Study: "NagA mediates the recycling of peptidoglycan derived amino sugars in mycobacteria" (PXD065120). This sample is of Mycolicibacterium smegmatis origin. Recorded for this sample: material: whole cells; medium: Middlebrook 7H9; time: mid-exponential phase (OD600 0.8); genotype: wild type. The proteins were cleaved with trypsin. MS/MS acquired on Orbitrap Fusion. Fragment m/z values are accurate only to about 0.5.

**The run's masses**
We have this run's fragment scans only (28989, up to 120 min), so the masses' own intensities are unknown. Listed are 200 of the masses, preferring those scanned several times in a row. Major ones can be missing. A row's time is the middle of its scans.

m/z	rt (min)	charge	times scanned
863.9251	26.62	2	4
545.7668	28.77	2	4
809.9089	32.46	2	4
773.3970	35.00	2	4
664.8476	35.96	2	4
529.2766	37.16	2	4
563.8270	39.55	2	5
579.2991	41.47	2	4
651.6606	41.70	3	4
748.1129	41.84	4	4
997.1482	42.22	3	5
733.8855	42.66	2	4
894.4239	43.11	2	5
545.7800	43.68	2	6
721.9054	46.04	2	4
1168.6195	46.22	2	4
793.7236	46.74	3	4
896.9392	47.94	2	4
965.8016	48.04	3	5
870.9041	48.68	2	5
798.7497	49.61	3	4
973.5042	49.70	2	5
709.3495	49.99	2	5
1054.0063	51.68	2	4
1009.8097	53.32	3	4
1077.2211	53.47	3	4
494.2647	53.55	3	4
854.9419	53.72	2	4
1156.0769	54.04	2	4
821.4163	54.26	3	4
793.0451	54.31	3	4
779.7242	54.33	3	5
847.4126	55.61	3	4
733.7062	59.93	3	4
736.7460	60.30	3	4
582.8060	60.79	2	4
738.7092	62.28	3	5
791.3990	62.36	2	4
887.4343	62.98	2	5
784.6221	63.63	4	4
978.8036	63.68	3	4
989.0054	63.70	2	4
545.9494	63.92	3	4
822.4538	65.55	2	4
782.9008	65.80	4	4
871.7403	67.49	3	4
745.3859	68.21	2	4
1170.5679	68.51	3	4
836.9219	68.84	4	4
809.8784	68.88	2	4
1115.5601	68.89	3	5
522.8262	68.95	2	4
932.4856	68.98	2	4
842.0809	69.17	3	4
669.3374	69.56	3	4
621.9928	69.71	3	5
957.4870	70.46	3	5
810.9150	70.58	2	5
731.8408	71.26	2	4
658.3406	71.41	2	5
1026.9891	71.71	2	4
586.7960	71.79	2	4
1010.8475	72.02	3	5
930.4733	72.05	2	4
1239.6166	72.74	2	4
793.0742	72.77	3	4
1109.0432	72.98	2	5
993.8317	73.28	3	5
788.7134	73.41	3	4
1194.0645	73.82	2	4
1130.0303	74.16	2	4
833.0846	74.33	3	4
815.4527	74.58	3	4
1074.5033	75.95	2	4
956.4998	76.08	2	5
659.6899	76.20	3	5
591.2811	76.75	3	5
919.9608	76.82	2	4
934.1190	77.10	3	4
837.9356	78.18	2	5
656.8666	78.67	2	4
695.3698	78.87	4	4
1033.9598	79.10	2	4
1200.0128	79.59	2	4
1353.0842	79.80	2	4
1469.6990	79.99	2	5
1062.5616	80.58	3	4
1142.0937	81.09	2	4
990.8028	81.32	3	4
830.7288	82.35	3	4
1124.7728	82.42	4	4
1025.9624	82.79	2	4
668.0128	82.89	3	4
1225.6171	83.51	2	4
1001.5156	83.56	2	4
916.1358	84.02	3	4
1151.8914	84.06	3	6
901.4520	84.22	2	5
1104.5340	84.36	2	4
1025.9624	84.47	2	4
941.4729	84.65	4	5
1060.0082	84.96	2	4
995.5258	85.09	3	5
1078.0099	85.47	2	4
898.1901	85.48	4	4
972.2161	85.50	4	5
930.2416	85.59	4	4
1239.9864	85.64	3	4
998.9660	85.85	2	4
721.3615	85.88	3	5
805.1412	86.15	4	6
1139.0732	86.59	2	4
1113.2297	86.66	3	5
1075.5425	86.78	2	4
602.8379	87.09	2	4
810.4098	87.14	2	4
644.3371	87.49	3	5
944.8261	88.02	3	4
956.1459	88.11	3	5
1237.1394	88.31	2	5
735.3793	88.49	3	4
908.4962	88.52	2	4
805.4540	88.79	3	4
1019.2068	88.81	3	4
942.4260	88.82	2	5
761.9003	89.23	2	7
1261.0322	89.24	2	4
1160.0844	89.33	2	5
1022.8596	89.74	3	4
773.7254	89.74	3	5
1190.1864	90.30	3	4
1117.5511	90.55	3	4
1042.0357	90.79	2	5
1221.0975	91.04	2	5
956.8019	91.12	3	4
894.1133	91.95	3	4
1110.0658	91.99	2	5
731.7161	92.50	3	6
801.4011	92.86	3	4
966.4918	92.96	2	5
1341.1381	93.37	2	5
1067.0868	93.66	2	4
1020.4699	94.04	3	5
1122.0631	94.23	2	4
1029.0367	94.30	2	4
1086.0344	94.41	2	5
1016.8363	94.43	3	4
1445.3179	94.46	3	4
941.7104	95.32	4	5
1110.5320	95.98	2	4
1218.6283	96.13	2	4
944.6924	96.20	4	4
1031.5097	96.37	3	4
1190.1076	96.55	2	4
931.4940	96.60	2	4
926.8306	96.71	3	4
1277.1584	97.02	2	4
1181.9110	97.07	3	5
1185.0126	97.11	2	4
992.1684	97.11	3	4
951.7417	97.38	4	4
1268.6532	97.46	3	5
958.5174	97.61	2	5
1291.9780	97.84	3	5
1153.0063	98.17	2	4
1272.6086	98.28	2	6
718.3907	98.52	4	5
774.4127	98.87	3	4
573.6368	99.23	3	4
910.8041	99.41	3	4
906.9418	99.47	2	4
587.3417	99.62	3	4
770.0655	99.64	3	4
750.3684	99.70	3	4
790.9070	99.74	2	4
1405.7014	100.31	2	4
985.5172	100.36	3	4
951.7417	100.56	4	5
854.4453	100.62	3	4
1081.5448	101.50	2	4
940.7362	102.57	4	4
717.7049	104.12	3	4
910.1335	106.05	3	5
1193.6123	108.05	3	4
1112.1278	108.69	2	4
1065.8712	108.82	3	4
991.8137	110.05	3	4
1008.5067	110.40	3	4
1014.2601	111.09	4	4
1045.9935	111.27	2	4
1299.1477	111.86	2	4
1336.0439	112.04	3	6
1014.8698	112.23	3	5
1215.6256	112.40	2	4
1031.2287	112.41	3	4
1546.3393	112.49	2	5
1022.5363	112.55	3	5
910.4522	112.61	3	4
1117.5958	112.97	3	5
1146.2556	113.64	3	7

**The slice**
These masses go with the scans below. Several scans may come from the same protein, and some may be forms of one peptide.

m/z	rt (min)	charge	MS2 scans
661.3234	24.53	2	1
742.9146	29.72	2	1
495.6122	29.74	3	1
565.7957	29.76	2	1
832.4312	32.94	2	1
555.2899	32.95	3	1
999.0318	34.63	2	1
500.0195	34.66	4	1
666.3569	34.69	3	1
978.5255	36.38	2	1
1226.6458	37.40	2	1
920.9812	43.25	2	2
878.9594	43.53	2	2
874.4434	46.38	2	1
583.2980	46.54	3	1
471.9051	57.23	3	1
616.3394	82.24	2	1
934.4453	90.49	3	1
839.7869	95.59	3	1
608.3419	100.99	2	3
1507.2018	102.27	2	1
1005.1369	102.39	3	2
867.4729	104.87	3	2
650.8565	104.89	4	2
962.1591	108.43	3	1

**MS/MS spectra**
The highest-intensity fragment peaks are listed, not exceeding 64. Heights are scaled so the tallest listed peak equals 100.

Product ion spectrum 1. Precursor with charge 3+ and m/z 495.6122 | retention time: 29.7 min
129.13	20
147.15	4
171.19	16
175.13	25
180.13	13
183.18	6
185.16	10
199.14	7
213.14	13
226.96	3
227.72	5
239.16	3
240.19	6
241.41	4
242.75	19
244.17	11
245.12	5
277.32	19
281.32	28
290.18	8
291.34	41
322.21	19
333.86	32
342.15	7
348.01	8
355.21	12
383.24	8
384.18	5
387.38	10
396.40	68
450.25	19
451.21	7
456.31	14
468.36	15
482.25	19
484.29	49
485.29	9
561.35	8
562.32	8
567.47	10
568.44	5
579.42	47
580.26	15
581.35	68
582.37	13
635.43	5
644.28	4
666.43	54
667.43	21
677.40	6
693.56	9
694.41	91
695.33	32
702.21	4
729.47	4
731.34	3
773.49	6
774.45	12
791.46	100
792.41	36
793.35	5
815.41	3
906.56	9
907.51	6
Assignment: VVREPIPDEKFR
Match probability: 0.99
Source protein: Putative Rieske 2Fe-2S iron-sulfur protein MSMEG_6410/MSMEI_6242 (MSMEG_6410, A0R635)
Matched peaks:
a2	171.19
y1	175.13
b2	199.14
b4++	242.75
y4++	290.18
b5++	291.34
y2	322.21
b6++ or y5++	348.01
b3	355.21
b7-H2O++ or y6-H2O++	387.38
y6++ or b7++	396.40
y3	450.25
y3 iso1	451.21
a4	456.31
b4	484.29
b4 iso1	485.29
y4-H2O	561.35
y4	579.42
y4 iso1	580.26
b5	581.35
y11++	693.56
y5	694.41
y5 iso1	695.33
b7-NH3 or y6-NH3	774.45
y6 or b7	791.46
b8	906.56
b8 iso1	907.51

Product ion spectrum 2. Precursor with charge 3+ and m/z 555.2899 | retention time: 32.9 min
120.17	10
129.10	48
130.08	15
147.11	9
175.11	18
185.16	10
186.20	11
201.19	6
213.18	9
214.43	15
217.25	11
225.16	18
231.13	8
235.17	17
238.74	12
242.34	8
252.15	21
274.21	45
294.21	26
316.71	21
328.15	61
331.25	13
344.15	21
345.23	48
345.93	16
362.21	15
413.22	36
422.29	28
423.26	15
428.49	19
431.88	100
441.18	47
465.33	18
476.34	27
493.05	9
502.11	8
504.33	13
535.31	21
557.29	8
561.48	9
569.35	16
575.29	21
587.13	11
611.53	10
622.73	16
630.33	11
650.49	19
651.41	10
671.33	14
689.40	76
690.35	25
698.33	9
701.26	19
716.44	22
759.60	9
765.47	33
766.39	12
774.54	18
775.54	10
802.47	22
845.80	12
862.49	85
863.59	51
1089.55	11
Assignment: SHHNVGGLPDDLKFK
Match probability: 0.99
Source protein: GMP synthase [glutamine-hydrolyzing] (guaA, A0QSV0)
Matched peaks:
Imm-F	120.17
y1-H2O	129.10
y1	147.11
b2	225.16
b4++	238.74
y2	294.21
b6++	316.71
b3-H2O	344.15
b7++ or y9+++	345.23
b3	362.21
y3	422.29
y7++	431.88
b9-H2O++	441.18
b4	476.34
y4	535.31
b5-H2O	557.29
b5	575.29
y5	650.49
y5 iso1	651.41
b7-H2O	671.33
b7	689.40
b7 iso1	690.35
b14++	759.60
y6	765.47
y6 iso1	766.39
b8	802.47
y7	862.49
y7 iso1	863.59
y10	1089.55

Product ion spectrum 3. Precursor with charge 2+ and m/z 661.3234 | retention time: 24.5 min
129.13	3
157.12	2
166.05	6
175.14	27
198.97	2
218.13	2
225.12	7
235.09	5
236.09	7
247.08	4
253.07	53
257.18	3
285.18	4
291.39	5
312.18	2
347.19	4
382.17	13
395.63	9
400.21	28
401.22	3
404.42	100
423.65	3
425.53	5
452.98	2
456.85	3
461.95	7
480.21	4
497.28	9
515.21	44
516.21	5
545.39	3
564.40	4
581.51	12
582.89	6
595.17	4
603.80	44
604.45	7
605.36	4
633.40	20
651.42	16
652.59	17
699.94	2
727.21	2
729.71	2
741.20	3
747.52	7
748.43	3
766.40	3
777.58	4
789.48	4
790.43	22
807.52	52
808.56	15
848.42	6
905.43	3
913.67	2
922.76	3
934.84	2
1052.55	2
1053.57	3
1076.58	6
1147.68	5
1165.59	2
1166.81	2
Assignment: DHFDPEHLRR
Match probability: 0.99
Source protein: Putative Rieske 2Fe-2S iron-sulfur protein MSMEG_6410/MSMEI_6242 (MSMEG_6410, A0R635)
Matched peaks:
y1-H2O	157.12
y1	175.14
a2	225.12
b2-H2O	235.09
b2	253.07
b3-H2O	382.17
b3	400.21
b3 iso1	401.22
y6++	404.42
y7++	461.95
b4-H2O	497.28
b4	515.21
b4 iso1	516.21
y4-NH3	564.40
y4	581.51
y9++	603.80
precursor-H2O++	652.59
b6	741.20
y6-H2O	789.48
y6-NH3	790.43
y6	807.52
y6 iso1	808.56
y7-NH3	905.43
y8-NH3	1052.55
b9	1147.68

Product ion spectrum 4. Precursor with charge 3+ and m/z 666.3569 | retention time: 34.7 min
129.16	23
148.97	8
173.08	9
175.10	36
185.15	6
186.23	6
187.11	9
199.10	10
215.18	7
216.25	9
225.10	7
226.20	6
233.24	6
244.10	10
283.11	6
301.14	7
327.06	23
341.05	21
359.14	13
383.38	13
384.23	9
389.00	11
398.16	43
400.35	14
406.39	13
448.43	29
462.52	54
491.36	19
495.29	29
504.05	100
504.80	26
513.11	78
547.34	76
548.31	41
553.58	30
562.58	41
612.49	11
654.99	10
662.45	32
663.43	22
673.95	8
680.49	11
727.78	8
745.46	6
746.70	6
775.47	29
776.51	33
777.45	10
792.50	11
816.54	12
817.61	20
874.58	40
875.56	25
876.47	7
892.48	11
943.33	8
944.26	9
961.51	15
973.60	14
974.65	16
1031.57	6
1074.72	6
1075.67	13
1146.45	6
Assignment: LTGRDHNETVVLDFPKR
Match probability: 0.99
Source protein: Putative Rieske 2Fe-2S iron-sulfur protein MSMEG_6410/MSMEI_6242 (MSMEG_6410, A0R635)
Matched peaks:
y1	175.10
a2	187.11
b2	215.18
a3	244.10
y9+++	359.14
b7++	398.16
y3	400.35
b8++	462.52
b9++	513.11
y4	547.34
b10++	562.58
y5	662.45
b6	680.49
y12++	727.78
y6	775.47
y13-H2O++ or b7-H2O	776.51
y7	874.58
y7 iso1	875.56
y8	973.60
y9	1074.72

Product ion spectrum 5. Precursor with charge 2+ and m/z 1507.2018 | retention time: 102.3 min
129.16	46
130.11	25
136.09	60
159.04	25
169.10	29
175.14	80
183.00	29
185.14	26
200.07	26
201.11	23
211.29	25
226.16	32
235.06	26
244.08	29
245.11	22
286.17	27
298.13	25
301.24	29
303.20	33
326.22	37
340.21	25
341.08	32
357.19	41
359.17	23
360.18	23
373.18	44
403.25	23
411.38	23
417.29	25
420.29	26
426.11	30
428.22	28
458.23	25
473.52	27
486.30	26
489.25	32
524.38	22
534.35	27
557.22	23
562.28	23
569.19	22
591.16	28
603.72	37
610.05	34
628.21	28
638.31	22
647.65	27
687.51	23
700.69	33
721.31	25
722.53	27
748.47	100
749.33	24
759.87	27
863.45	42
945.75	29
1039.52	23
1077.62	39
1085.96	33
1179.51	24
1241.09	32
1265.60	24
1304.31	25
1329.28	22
Assignment: IAYADGWFAEAHDDSSSITLDGFQIQR
Match probability: 0.90
Source protein: Putative Rieske 2Fe-2S iron-sulfur protein MSMEG_6410/MSMEI_6242 (MSMEG_6410, A0R635)
Matched peaks:
Imm-Y	136.09
Imm-W	159.04
y1	175.14
b2	185.14
y2-NH3	286.17
y2	303.20
b5	534.35
b6	591.16
y6	748.47
y7	863.45
y17++	945.75
y9	1077.62

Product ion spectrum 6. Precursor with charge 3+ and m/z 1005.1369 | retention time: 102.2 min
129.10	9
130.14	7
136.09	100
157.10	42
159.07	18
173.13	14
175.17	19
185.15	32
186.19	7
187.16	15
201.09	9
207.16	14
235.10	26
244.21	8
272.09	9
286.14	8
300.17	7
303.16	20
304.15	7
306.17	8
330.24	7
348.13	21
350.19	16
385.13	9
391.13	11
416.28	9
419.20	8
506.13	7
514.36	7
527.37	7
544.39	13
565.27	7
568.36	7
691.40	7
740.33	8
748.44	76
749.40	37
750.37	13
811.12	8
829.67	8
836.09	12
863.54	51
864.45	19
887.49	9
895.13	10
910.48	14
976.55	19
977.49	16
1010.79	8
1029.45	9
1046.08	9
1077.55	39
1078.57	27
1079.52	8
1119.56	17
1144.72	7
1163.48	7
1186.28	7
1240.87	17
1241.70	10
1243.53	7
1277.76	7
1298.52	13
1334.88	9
The same neutral mass as scan 5, at another charge and at about the same time. The peaks in common include scan 5's b2, y1, y2, y6, y7 and y9.
Assignment: IAYADGWFAEAHDDSSSITLDGFQIQR
Match probability: 0.99
Source protein: Putative Rieske 2Fe-2S iron-sulfur protein MSMEG_6410/MSMEI_6242 (MSMEG_6410, A0R635)
Matched peaks:
Imm-Y	136.09
y1-H2O or a2	157.10
Imm-W	159.07
y1	175.17
b2	185.15
y2-NH3	286.14
y2	303.16
b3-H2O	330.24
b3	348.13
y3	416.28
b4	419.20
y4-NH3	527.37
y4	544.39
y5	691.40
y6	748.44
y6 iso1	749.40
y7	863.54
y7 iso1	864.45
y8	976.55
y9	1077.55
y9 iso1	1078.57
y22++	1240.87
y11	1277.76
y23++	1298.52

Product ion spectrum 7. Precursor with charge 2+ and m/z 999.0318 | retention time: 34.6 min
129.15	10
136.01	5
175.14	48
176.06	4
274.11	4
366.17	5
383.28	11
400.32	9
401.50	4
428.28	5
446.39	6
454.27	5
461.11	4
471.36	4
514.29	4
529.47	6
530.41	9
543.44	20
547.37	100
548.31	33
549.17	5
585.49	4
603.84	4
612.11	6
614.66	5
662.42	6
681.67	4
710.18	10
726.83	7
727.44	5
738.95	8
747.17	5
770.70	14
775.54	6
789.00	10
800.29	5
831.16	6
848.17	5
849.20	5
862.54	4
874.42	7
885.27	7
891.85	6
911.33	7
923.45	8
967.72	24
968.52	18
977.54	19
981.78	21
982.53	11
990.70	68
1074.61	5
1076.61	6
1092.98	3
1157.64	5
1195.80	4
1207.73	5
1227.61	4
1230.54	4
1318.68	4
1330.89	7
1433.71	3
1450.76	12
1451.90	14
Same neutral mass as scan 4, in a different charge state and at about the same time. The peaks in common include scan 4's y1, y3, y4, y6, y7 and y9.
Assignment: LTGRDHNETVVLDFPKR
Match probability: 0.99
Source protein: Putative Rieske 2Fe-2S iron-sulfur protein MSMEG_6410/MSMEI_6242 (MSMEG_6410, A0R635)
Matched peaks:
y1	175.14
y3-NH3	383.28
y3	400.32
b4	428.28
y4-NH3	530.41
b5	543.44
y4	547.37
y4 iso1	548.31
y6	775.54
y7	874.42
b8	923.45
y9	1074.61
b12-NH3	1318.68
b13-NH3	1433.71
b13	1450.76

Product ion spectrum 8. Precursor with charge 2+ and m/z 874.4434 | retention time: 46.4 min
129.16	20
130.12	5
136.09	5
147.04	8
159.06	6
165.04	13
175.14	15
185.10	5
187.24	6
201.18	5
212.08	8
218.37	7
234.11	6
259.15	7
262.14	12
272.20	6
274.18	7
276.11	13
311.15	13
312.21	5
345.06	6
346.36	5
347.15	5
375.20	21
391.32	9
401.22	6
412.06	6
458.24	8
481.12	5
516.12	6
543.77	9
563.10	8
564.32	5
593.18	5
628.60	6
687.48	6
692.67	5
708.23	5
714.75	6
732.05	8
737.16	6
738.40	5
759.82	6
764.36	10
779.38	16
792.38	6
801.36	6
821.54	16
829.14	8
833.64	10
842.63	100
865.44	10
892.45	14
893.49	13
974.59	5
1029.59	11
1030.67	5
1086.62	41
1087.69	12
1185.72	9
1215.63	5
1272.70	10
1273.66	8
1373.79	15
Assignment: M[+15.9949]QVTSVGHAGFLIESR
Match probability: 0.99
Source protein: Putative Rieske 2Fe-2S iron-sulfur protein MSMEG_6410/MSMEI_6242 (MSMEG_6410, A0R635)
Matched peaks:
y1	175.14
b2-NH3	259.15
y2	262.14
b2	276.11
a3	347.15
b3	375.20
y3	391.32
b4-H2O	458.24
y10++	543.77
b5	563.10
y13++	687.48
y14++	737.16
y6	764.36
y7	821.54
precursor-H2O++	865.44
y8	892.45
y9	1029.59
y9 iso1	1030.67
y10	1086.62
y10 iso1	1087.69
y11	1185.72
y12	1272.70
y12 iso1	1273.66
y13	1373.79

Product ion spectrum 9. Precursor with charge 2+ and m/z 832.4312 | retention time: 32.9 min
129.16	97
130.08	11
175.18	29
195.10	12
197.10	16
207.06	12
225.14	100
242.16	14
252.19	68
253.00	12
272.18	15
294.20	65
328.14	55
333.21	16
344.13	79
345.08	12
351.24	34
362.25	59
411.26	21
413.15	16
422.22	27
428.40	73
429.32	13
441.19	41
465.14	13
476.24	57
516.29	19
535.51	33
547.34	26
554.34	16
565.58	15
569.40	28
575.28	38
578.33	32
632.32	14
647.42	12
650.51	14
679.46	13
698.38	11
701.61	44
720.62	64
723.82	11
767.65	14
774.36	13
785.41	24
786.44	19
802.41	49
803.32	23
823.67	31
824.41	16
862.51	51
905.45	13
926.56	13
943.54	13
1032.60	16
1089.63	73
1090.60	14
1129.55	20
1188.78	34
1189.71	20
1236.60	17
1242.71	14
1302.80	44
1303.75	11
Same neutral mass as scan 2, at another charge and at about the same time. Shared peaks include scan 2's b5, b8, y2, y3, y4, y5, y7 and y10.
Assignment: SHHNVGGLPDDLKFK
Match probability: 0.99
Source protein: GMP synthase [glutamine-hydrolyzing] (guaA, A0QSV0)
Matched peaks:
y1-H2O	129.16
a2	197.10
b2-H2O	207.06
b2	225.14
y2	294.20
b3-H2O	344.13
b3	362.25
y3	422.22
b4	476.24
y4	535.51
a5	547.34
b5	575.28
b6	632.32
y5	650.51
y13++	720.62
b8-NH3	785.41
b8	802.41
b8 iso1	803.32
precursor-H2O++	823.67
y7	862.51
y9	1032.60
y10	1089.63
y10 iso1	1090.60
b11	1129.55
y11	1188.78
y11 iso1	1189.71
b12	1242.71
y12	1302.80
y12 iso1	1303.75

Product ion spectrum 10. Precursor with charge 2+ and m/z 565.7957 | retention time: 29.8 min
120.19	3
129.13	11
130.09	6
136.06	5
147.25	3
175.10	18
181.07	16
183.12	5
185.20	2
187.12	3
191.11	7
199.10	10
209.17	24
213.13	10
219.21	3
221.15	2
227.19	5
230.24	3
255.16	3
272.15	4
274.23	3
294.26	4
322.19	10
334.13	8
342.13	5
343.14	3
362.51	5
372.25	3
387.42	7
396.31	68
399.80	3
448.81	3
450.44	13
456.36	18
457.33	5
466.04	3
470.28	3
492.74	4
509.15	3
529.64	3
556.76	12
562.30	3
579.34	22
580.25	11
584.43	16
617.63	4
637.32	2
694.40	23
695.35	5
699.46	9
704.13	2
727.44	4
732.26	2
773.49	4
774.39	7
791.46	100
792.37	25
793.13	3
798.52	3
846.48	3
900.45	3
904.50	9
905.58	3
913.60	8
Compared with scan 1, the neutral mass is about 354.24 Da lighter. The peaks in common include scan 1's y1, y3, y4 and y5. Moved by the same mass: scan 1's b5 to 227.19 (b2 here).
Assignment: EPIPDEKFR
Match probability: 0.99
Source protein: Putative Rieske 2Fe-2S iron-sulfur protein MSMEG_6410/MSMEI_6242 (MSMEG_6410, A0R635)
Matched peaks:
Imm-F	120.19
y1	175.10
a2	199.10
b2-H2O	209.17
b2	227.19
y2 or b3-H2O	322.19
y6++	396.31
y3	450.44
precursor-H2O++	556.76
y4-NH3	562.30
y4	579.34
y4 iso1	580.25
y5	694.40
y5 iso1	695.35
y6-H2O	773.49
y6-NH3	774.39
y6	791.46
y7	904.50
y7 iso1	905.58

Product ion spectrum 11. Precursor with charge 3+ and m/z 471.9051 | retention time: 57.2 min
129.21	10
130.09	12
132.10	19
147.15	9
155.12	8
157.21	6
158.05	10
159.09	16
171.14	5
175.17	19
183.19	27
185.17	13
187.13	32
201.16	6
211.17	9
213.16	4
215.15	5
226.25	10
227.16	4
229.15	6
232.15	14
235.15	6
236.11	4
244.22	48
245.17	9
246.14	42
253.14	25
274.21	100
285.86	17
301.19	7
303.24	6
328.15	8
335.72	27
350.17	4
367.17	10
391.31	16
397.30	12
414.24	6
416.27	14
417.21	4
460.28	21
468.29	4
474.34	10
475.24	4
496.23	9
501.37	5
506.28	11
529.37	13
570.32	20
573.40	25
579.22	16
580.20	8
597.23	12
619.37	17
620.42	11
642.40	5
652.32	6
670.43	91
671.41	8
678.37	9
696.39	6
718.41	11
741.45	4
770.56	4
Assignment: DHNETVVLDFPK
Match probability: 0.99
Source protein: Putative Rieske 2Fe-2S iron-sulfur protein MSMEG_6410/MSMEI_6242 (MSMEG_6410, A0R635)
Matched peaks:
y1-NH3	130.09
y1	147.15
b2-H2O	235.15
y2	244.22
b2	253.14
b3-NH3	350.17
b3	367.17
y3	391.31
b4	496.23
y4	506.28
b5-H2O	579.22
b5	597.23
y5	619.37
b6	696.39
y6	718.41

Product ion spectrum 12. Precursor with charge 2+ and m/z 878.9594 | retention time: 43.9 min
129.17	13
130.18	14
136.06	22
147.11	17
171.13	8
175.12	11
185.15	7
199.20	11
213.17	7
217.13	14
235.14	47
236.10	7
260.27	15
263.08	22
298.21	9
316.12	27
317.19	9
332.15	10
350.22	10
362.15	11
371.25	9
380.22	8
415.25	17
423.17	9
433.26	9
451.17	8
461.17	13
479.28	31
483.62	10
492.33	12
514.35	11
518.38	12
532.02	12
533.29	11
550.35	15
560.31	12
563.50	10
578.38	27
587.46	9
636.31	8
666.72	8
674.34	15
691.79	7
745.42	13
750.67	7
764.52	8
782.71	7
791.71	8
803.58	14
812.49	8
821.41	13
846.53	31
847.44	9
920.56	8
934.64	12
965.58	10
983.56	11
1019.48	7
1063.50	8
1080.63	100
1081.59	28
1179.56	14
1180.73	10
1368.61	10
Assignment: VYSEVVPHTAGVEEIK
Match probability: 0.99
Source protein: GMP synthase [glutamine-hydrolyzing] (guaA, A0QSV0)
Matched peaks:
y1-H2O	129.17
y1-NH3	130.18
Imm-Y	136.06
y1	147.11
a2	235.14
y2	260.27
b2	263.08
b3-H2O	332.15
b3	350.22
y3-H2O	371.25
b4-H2O	461.17
b4	479.28
y9++	492.33
y4	518.38
y10-H2O++	532.02
a5	550.35
b5-H2O	560.31
b5	578.38
y6	674.34
y7	745.42
y8	846.53
y8 iso1	847.44
y9-H2O	965.58
y9	983.56
y10	1080.63
y10 iso1	1081.59
y11	1179.56
y11 iso1	1180.73
b13	1368.61

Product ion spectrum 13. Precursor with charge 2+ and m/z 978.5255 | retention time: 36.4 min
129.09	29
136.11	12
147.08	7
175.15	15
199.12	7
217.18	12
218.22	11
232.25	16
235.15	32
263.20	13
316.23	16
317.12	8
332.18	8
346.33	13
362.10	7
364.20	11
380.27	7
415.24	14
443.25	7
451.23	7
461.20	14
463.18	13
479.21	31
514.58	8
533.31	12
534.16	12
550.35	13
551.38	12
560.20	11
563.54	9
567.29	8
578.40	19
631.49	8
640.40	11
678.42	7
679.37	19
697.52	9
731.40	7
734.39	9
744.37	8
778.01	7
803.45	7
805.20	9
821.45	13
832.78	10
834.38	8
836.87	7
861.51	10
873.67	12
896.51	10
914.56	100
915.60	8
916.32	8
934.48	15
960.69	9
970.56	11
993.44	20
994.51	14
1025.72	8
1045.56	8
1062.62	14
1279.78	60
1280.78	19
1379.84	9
Compared with scan 12, the neutral mass is about 199.13 Da heavier. The peaks in common include that scan's b2, b4, b5 and y1. Shifted by that mass: scan 12's y6 to 873.67 (y8 here), y8 to 1045.56 (y10 here), y10 to 1279.78 (y12 here).
Assignment: VYSEVVPHTAGVEEIKAK
Match probability: 0.99
Source protein: GMP synthase [glutamine-hydrolyzing] (guaA, A0QSV0)
Matched peaks:
y1-H2O	129.09
Imm-Y	136.11
y1	147.08
y2	218.22
a2	235.15
b2	263.20
b3-H2O	332.18
y3	346.33
a4	451.23
b4-H2O	461.20
b4	479.21
y10-H2O++	514.58
a5	550.35
b5	578.40
y12++	640.40
y8	873.67
y10	1045.56
y12	1279.78
y12 iso1	1280.78

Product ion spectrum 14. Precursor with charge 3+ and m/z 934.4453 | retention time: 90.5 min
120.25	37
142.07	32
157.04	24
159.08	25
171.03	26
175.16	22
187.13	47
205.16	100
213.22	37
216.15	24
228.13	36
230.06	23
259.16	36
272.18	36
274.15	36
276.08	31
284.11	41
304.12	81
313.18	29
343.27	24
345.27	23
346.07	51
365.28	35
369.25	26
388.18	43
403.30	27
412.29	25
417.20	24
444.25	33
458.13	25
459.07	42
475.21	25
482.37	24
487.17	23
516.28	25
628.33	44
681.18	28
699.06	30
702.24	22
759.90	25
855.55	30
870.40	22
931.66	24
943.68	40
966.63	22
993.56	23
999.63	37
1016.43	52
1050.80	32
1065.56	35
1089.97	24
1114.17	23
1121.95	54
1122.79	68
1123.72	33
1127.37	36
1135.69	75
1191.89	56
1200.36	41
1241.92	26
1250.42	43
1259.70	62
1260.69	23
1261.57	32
Assignment: FGVVEGNTLTC[+57.0215]NLHGWQWNLENGR
Match probability: 0.99
Source protein: Putative Rieske 2Fe-2S iron-sulfur protein MSMEG_6410/MSMEI_6242 (MSMEG_6410, A0R635)
Matched peaks:
Imm-F	120.25
y1-H2O	157.04
Imm-W	159.08
y1	175.16
b2	205.16
a3	276.08
b3	304.12
y3	346.07
b4	403.30
y4-NH3	458.13
y4	475.21
y11++	699.06
y6	702.24
y7-H2O	870.40
y16++	999.63
y8	1016.43
b18++	1050.80
y19++	1135.69
y20++	1200.36
y10	1259.70
y10 iso1	1260.69

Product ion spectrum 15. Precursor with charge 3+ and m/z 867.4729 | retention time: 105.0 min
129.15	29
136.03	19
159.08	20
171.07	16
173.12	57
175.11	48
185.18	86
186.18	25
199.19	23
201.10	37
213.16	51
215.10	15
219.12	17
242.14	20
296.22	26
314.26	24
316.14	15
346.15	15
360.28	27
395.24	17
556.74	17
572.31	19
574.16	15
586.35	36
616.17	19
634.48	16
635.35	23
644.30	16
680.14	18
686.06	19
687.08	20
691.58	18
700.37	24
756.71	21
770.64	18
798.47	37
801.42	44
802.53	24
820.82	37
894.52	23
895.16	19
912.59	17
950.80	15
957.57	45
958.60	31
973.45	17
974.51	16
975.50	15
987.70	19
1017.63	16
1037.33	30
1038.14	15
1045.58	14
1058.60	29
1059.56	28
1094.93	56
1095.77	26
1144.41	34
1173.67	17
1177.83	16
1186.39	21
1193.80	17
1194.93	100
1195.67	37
Assignment: LVTVDVADRFLEALTGVTNPEGKR
Match probability: 0.99
Source protein: GMP synthase [glutamine-hydrolyzing] (guaA, A0QSV0)
Matched peaks:
y1	175.11
a2	185.18
b2	213.16
b3-H2O	296.22
b3	314.26
y3	360.28
b4-H2O	395.24
y5	586.35
y17+++	635.35
b12++	680.14
y6	700.37
y7	801.42
y7 iso1	802.53
y16++	894.52
y9	957.57
y9 iso1	958.60
y18++	987.70
y19++	1037.33
y10	1058.60
y20++	1094.93
y21++	1144.41
y22++	1194.93

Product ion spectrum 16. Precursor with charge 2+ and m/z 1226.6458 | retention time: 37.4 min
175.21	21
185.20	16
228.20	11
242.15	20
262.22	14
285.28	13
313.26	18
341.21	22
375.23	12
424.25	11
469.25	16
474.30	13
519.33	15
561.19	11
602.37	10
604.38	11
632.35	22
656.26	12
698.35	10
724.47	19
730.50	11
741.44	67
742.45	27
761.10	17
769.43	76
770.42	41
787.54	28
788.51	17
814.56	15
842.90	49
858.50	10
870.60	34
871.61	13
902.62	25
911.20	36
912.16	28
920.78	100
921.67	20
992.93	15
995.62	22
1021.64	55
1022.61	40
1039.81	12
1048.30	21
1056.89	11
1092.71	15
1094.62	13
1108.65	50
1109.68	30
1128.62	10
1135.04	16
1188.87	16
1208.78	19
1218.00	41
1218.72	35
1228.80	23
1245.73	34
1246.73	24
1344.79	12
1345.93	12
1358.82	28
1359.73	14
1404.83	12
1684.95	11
Assignment: LAGVQYHPEVLHSPHGQQVLSR
Match probability: 0.99
Source protein: GMP synthase [glutamine-hydrolyzing] (guaA, A0QSV0)
Matched peaks:
y1	175.21
b2	185.20
b3	242.15
y2	262.22
a4	313.26
b4	341.21
y3	375.23
b5	469.25
y4	474.30
y5	602.37
a6	604.38
b6	632.35
y6	730.50
a7	741.44
b7	769.43
b7 iso1	770.42
y7	787.54
y7 iso1	788.51
y15++	842.90
y16++	911.20
b9	995.62
y9	1021.64
y9 iso1	1022.61
b19++	1039.81
y18++	1056.89
b10	1094.62
y10	1108.65
y10 iso1	1109.68
precursor-H2O++	1218.00
y11	1245.73
y11 iso1	1246.73
b12	1344.79
b12 iso1	1345.93
y12	1358.82
y12 iso1	1359.73

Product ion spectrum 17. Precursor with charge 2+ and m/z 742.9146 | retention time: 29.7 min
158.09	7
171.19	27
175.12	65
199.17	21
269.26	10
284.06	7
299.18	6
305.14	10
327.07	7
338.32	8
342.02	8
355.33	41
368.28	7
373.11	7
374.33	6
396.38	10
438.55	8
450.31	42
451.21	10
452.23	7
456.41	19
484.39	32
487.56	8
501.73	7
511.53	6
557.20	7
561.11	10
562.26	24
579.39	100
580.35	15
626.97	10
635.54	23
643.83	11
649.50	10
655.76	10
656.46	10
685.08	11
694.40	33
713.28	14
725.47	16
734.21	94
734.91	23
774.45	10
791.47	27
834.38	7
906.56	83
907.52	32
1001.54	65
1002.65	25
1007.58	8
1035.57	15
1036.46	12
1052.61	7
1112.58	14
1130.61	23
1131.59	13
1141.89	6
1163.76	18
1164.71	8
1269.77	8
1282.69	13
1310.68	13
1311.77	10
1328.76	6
Same neutral mass as scan 1, at another charge and at about the same time. The peaks in common include that scan's b2, b3, b4, b8, y1, y3, y4 and y5.
Assignment: VVREPIPDEKFR
Match probability: 0.99
Source protein: Putative Rieske 2Fe-2S iron-sulfur protein MSMEG_6410/MSMEI_6242 (MSMEG_6410, A0R635)
Matched peaks:
y1-NH3	158.09
a2	171.19
y1	175.12
b2	199.17
y2-NH3	305.14
b3-NH3	338.32
b3	355.33
y6++ or b7++	396.38
y3	450.31
y3 iso1	451.21
a4	456.41
b4	484.39
y4-NH3	562.26
y4	579.39
y4 iso1	580.35
y10++	643.83
y5	694.40
precursor-H2O++	734.21
b7-NH3 or y6-NH3	774.45
y6 or b7	791.47
b8	906.56
b8 iso1	907.52
y8	1001.54
y8 iso1	1002.65
a9	1007.58
b9	1035.57
b9 iso1	1036.46
y9-H2O	1112.58
y9	1130.61
y9 iso1	1131.59
b10	1163.76
b10 iso1	1164.71
y10-NH3	1269.77
b11	1310.68
b11 iso1	1311.77

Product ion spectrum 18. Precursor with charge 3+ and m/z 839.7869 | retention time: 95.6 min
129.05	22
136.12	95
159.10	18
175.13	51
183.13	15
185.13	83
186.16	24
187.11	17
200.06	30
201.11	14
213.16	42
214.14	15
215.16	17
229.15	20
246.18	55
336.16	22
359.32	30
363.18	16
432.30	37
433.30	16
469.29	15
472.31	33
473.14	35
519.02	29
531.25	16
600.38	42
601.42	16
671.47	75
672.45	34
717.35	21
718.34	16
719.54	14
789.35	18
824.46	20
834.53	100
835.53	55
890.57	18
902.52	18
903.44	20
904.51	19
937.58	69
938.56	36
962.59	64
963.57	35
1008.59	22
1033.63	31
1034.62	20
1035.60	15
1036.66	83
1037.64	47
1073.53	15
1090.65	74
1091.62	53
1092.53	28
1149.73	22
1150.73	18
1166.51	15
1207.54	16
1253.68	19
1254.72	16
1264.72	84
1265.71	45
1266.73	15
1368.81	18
Assignment: ASESPRPVLVIDYGAQYAQLIAR
Match probability: 0.99
Source protein: GMP synthase [glutamine-hydrolyzing] (guaA, A0QSV0)
Matched peaks:
Imm-Y	136.12
b2	159.10
y1	175.13
y2-NH3	229.15
y2	246.18
y3	359.32
b7++	363.18
b9++	469.29
y4 or b5	472.31
b10++	519.02
y5	600.38
y5 iso1	601.42
y6	671.47
y6 iso1	672.45
b8	824.46
y7	834.53
y7 iso1	835.53
b9	937.58
b9 iso1	938.56
y8	962.59
y8 iso1	963.57
a10	1008.59
y9	1033.63
y9 iso1	1034.62
b10	1036.66
b10 iso1	1037.64
y10-NH3	1073.53
y10	1090.65
y10 iso1	1091.62
b11	1149.73
b11 iso1	1150.73
y11	1253.68
y11 iso1	1254.72
b12	1264.72
b12 iso1	1265.71
y12	1368.81

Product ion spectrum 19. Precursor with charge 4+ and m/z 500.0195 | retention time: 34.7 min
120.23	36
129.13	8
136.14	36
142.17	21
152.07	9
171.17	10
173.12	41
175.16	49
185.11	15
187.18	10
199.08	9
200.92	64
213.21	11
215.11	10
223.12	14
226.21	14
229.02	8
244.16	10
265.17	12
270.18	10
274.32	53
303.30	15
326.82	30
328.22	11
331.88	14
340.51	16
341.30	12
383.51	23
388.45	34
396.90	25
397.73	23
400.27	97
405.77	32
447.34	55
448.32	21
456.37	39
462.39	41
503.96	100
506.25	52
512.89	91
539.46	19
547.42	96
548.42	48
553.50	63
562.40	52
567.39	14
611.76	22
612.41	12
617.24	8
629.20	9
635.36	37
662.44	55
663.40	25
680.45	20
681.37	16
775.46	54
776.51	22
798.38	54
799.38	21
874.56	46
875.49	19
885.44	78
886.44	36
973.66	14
Same neutral mass as scan 4, at another charge and at about the same time. The peaks in common include scan 4's b10++, y1, y3, y4, y5, y6, y7 and y8.
Assignment: LTGRDHNETVVLDFPKR
Match probability: 0.99
Source protein: Putative Rieske 2Fe-2S iron-sulfur protein MSMEG_6410/MSMEI_6242 (MSMEG_6410, A0R635)
Matched peaks:
Imm-F	120.23
y1	175.16
a2	187.18
y3++	200.92
b2	215.11
a3	244.16
y4++	274.32
y2	303.30
y5++ or b6-H2O++	331.88
y6++	388.45
y3	400.27
b8++	462.39
b9-H2O++	503.96
b9++	512.89
y4	547.42
b10++	562.40
b11++	611.76
y5	662.44
b6	680.45
y6	775.46
y6 iso1	776.51
y7	874.56
y7 iso1	875.49
y8	973.66

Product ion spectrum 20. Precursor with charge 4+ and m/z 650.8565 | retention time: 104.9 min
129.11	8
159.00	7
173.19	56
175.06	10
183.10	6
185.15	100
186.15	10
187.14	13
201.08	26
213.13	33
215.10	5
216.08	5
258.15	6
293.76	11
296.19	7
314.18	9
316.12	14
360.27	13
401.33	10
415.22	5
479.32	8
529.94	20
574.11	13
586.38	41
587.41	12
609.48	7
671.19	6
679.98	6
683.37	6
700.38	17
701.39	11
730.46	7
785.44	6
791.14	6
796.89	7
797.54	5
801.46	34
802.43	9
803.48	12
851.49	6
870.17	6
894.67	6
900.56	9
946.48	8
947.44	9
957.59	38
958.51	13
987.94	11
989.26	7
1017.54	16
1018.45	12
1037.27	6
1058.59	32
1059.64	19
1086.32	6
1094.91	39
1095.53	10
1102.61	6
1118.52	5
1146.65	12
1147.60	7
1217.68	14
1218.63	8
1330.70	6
Same neutral mass as scan 15, at another charge and at about the same time. Shared peaks include that scan's y6, y7, y9, y10, y16++, y18++, y19++ and y20++.
Assignment: LVTVDVADRFLEALTGVTNPEGKR
Match probability: 0.99
Source protein: GMP synthase [glutamine-hydrolyzing] (guaA, A0QSV0)
Matched peaks:
y1	175.06
a2	185.15
b2	213.13
y5++	293.76
b3-H2O	296.19
b3	314.18
y3	360.27
y7++	401.33
y9++	479.32
y10++	529.94
y5	586.38
y5 iso1	587.41
b6-H2O	609.48
b12++	679.98
y6-NH3	683.37
y6	700.38
a8	785.44
y22+++	796.89
y7	801.46
y7 iso1	802.43
y16++	894.67
y8	900.56
y9	957.59
y9 iso1	958.51
y18++	987.94
y19++	1037.27
y10	1058.59
y10 iso1	1059.64
y20++	1094.91

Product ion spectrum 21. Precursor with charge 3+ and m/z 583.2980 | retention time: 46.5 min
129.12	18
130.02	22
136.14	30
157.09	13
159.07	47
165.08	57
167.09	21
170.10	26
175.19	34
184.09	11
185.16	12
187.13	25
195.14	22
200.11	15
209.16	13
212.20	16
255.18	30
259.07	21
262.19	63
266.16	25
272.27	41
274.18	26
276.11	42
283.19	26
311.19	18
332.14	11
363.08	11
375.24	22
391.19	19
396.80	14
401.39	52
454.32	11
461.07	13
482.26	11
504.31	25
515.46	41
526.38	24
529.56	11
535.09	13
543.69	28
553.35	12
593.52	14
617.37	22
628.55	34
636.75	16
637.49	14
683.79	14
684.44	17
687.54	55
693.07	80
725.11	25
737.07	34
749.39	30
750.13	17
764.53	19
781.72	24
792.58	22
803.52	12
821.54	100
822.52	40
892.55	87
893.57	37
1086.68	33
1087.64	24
Same neutral mass as scan 8, at another charge and at about the same time. Recurring here: scan 8's y3, y6, y7, y8, y10, y10++, y13++ and y14++.
Assignment: M[+15.9949]QVTSVGHAGFLIESR
Match probability: 0.99
Source protein: Putative Rieske 2Fe-2S iron-sulfur protein MSMEG_6410/MSMEI_6242 (MSMEG_6410, A0R635)
Matched peaks:
y1	175.19
y2	262.19
b2	276.11
y10+++	363.08
b3	375.24
y3	391.19
y4	504.31
y9++	515.46
y10++	543.69
y11++	593.52
y5	617.37
y12++	636.75
y13++	687.54
y14++	737.07
y6	764.53
y7-H2O	803.52
y7	821.54
y7 iso1	822.52
y8	892.55
y8 iso1	893.57
y10	1086.68
y10 iso1	1087.64

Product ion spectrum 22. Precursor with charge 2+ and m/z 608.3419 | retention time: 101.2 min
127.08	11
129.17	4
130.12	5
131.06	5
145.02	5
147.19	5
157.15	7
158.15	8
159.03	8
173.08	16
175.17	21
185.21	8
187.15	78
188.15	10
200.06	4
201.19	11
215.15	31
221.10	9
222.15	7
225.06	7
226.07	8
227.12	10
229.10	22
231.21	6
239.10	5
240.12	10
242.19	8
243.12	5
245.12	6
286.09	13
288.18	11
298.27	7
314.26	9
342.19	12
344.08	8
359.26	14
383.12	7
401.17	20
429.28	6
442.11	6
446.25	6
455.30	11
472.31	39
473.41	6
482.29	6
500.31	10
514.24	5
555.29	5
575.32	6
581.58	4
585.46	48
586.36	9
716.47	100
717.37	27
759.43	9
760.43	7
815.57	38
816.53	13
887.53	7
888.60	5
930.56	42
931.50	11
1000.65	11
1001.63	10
Assignment: GDLDVMIIALR
Match probability: 0.99
Source protein: Putative Rieske 2Fe-2S iron-sulfur protein MSMEG_6410/MSMEI_6242 (MSMEG_6410, A0R635)
Matched peaks:
a2	145.02
y1-H2O	157.15
y1-NH3	158.15
b2	173.08
y1	175.17
b3	286.09
y2	288.18
y3-NH3	342.19
y3	359.26
b4-H2O	383.12
b4	401.17
y4-NH3	455.30
y4	472.31
y4 iso1	473.41
b5-H2O	482.29
b5	500.31
y5	585.46
y5 iso1	586.36
y6	716.47
y6 iso1	717.37
y7	815.57
y7 iso1	816.53
y8	930.56
y8 iso1	931.50

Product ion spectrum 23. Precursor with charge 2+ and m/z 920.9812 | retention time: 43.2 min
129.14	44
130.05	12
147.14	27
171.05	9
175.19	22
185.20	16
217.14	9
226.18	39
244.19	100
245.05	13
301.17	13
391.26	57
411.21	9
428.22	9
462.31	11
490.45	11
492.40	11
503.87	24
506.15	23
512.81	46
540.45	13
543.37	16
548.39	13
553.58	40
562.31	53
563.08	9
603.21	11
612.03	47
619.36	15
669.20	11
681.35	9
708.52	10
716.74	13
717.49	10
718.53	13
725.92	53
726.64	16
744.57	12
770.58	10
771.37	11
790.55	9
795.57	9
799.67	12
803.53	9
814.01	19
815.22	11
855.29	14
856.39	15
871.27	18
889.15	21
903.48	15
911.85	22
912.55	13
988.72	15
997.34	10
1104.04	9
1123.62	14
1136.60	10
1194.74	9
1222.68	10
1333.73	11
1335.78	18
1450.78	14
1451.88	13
Against scan 4, this peptide measures about 156.10 Da lighter. Shared peaks include that scan's b8++, b9++ and b10++. Shifted by that mass: that scan's y4 to 391.26 (y3 here), y5 to 506.15 (y4 here), y6 to 619.36 (y5 here), y7 to 718.53 (y6 here).
Assignment: LTGRDHNETVVLDFPK
Match probability: 0.99
Source protein: Putative Rieske 2Fe-2S iron-sulfur protein MSMEG_6410/MSMEI_6242 (MSMEG_6410, A0R635)
Matched peaks:
y1-H2O	129.14
y1	147.14
y2-H2O	226.18
y2 or a3	244.19
y3	391.26
b4-NH3	411.21
b4	428.22
b8++	462.31
y4	506.15
b9++	512.81
b5	543.37
b10++	562.31
b11++	612.03
y5	619.36
y6	718.53
b13++	725.92
y14++	814.01
precursor-H2O++	911.85
b10	1123.62
b11	1222.68
b12	1335.78
b13	1450.78
b13 iso1	1451.88

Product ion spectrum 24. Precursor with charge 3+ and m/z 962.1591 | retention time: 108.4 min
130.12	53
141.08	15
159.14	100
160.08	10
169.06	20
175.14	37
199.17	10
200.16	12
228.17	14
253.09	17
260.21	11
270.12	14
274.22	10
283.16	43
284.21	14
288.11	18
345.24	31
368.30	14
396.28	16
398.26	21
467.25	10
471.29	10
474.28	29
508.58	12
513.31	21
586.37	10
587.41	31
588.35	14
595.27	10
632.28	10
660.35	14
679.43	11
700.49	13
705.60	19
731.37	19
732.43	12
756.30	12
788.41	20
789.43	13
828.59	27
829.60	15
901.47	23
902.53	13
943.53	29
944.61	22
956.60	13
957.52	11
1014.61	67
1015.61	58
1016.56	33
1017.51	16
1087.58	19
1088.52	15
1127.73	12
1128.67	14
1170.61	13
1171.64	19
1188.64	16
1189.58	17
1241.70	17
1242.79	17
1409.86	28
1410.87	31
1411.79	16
Assignment: FLHDFAGIDATWTPANIADQLIEAVR
Match probability: 0.99
Source protein: GMP synthase [glutamine-hydrolyzing] (guaA, A0QSV0)
Matched peaks:
Imm-W	159.14
y1	175.14
y2	274.22
y3	345.24
b3	398.26
y4	474.28
b4	513.31
y5	587.41
y5 iso1	588.35
b5	660.35
y6	700.49
y13++	705.60
b6	731.37
y14++	756.30
b7	788.41
y7	828.59
y7 iso1	829.60
b8	901.47
b8 iso1	902.53
y8	943.53
y8 iso1	944.61
y9	1014.61
b10	1087.58
b10 iso1	1088.52
y10	1127.73
b11-H2O	1170.61
b11	1188.64
y11	1241.70
y13	1409.86
y13 iso1	1410.87

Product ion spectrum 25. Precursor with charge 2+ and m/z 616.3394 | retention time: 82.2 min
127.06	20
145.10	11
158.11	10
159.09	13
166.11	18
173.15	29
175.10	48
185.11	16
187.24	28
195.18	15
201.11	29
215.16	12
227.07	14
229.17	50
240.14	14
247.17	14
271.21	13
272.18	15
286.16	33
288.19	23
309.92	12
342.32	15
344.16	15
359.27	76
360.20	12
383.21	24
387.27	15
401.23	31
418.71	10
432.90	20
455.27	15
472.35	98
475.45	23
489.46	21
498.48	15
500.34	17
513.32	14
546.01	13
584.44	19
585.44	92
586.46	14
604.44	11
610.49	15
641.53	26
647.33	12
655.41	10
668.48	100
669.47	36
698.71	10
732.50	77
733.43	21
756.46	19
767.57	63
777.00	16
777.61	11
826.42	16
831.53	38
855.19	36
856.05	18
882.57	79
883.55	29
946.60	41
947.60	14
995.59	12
Relative to scan 22, the neutral mass is about 15.99 Da heavier. Recurring here: scan 22's b3, b4, b5, y1, y2, y3, y4 and y5. Moved by the same mass: scan 22's y6 to 732.50, y7 to 831.53, y8 to 946.60.
Assignment: GDLDVM[+15.9949]IIALR
Match probability: 0.99
Source protein: Putative Rieske 2Fe-2S iron-sulfur protein MSMEG_6410/MSMEI_6242 (MSMEG_6410, A0R635)
Matched peaks:
a2	145.10
y1-NH3	158.11
b2	173.15
y1	175.10
y2-NH3	271.21
b3	286.16
y2	288.19
y3	359.27
y3 iso1	360.20
b4-H2O	383.21
b4	401.23
y4	472.35
b5	500.34
y5	585.44
y5 iso1	586.46
b6	647.33
y6	732.50
y6 iso1	733.43
y7	831.53
y8	946.60
y8 iso1	947.60

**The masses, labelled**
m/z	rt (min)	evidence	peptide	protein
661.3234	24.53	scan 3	DHFDPEHLRR	MSMEG_6410
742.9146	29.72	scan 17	VVREPIPDEKFR	MSMEG_6410
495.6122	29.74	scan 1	VVREPIPDEKFR	MSMEG_6410
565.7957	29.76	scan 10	EPIPDEKFR	MSMEG_6410
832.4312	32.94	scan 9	SHHNVGGLPDDLKFK	guaA
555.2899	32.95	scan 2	SHHNVGGLPDDLKFK	guaA
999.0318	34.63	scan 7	LTGRDHNETVVLDFPKR	MSMEG_6410
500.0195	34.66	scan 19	LTGRDHNETVVLDFPKR	MSMEG_6410
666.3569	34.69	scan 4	LTGRDHNETVVLDFPKR	MSMEG_6410
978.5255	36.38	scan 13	VYSEVVPHTAGVEEIKAK	guaA
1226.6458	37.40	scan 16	LAGVQYHPEVLHSPHGQQVLSR	guaA
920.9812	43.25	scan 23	LTGRDHNETVVLDFPK	MSMEG_6410
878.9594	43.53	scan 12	VYSEVVPHTAGVEEIK	guaA
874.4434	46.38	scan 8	M[+15.9949]QVTSVGHAGFLIESR	MSMEG_6410
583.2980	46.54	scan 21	M[+15.9949]QVTSVGHAGFLIESR	MSMEG_6410
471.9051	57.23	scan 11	DHNETVVLDFPK	MSMEG_6410
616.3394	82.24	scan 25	GDLDVM[+15.9949]IIALR	MSMEG_6410
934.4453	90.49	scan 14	FGVVEGNTLTC[+57.0215]NLHGWQWNLENGR	MSMEG_6410
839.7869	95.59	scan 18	ASESPRPVLVIDYGAQYAQLIAR	guaA
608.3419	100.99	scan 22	GDLDVMIIALR	MSMEG_6410
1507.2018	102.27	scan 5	IAYADGWFAEAHDDSSSITLDGFQIQR	MSMEG_6410
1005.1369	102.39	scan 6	IAYADGWFAEAHDDSSSITLDGFQIQR	MSMEG_6410
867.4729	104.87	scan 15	LVTVDVADRFLEALTGVTNPEGKR	guaA
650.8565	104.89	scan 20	LVTVDVADRFLEALTGVTNPEGKR	guaA
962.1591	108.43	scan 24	FLHDFAGIDATWTPANIADQLIEAVR	guaA

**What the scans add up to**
- Scans 1, 3, 4, 5, 6, 7, 8, 10, 11, 14, 17, 19, 21, 22, 23 and 25: 10 peptides of Putative Rieske 2Fe-2S iron-sulfur protein MSMEG_6410/MSMEI_6242 (MSMEG_6410, A0R635). These scans cover residues 1-16, 62-71, 117-127, 360-388, 443-469 and 481-504 of its 518 residues.
- Scans 2, 9, 12, 13, 15, 16, 18, 20 and 24: 7 peptides of GMP synthase [glutamine-hydrolyzing] (guaA, A0QSV0). These scans cover residues 2-24, 31-48, 165-212, 275-298 and 351-365 of its 520 residues.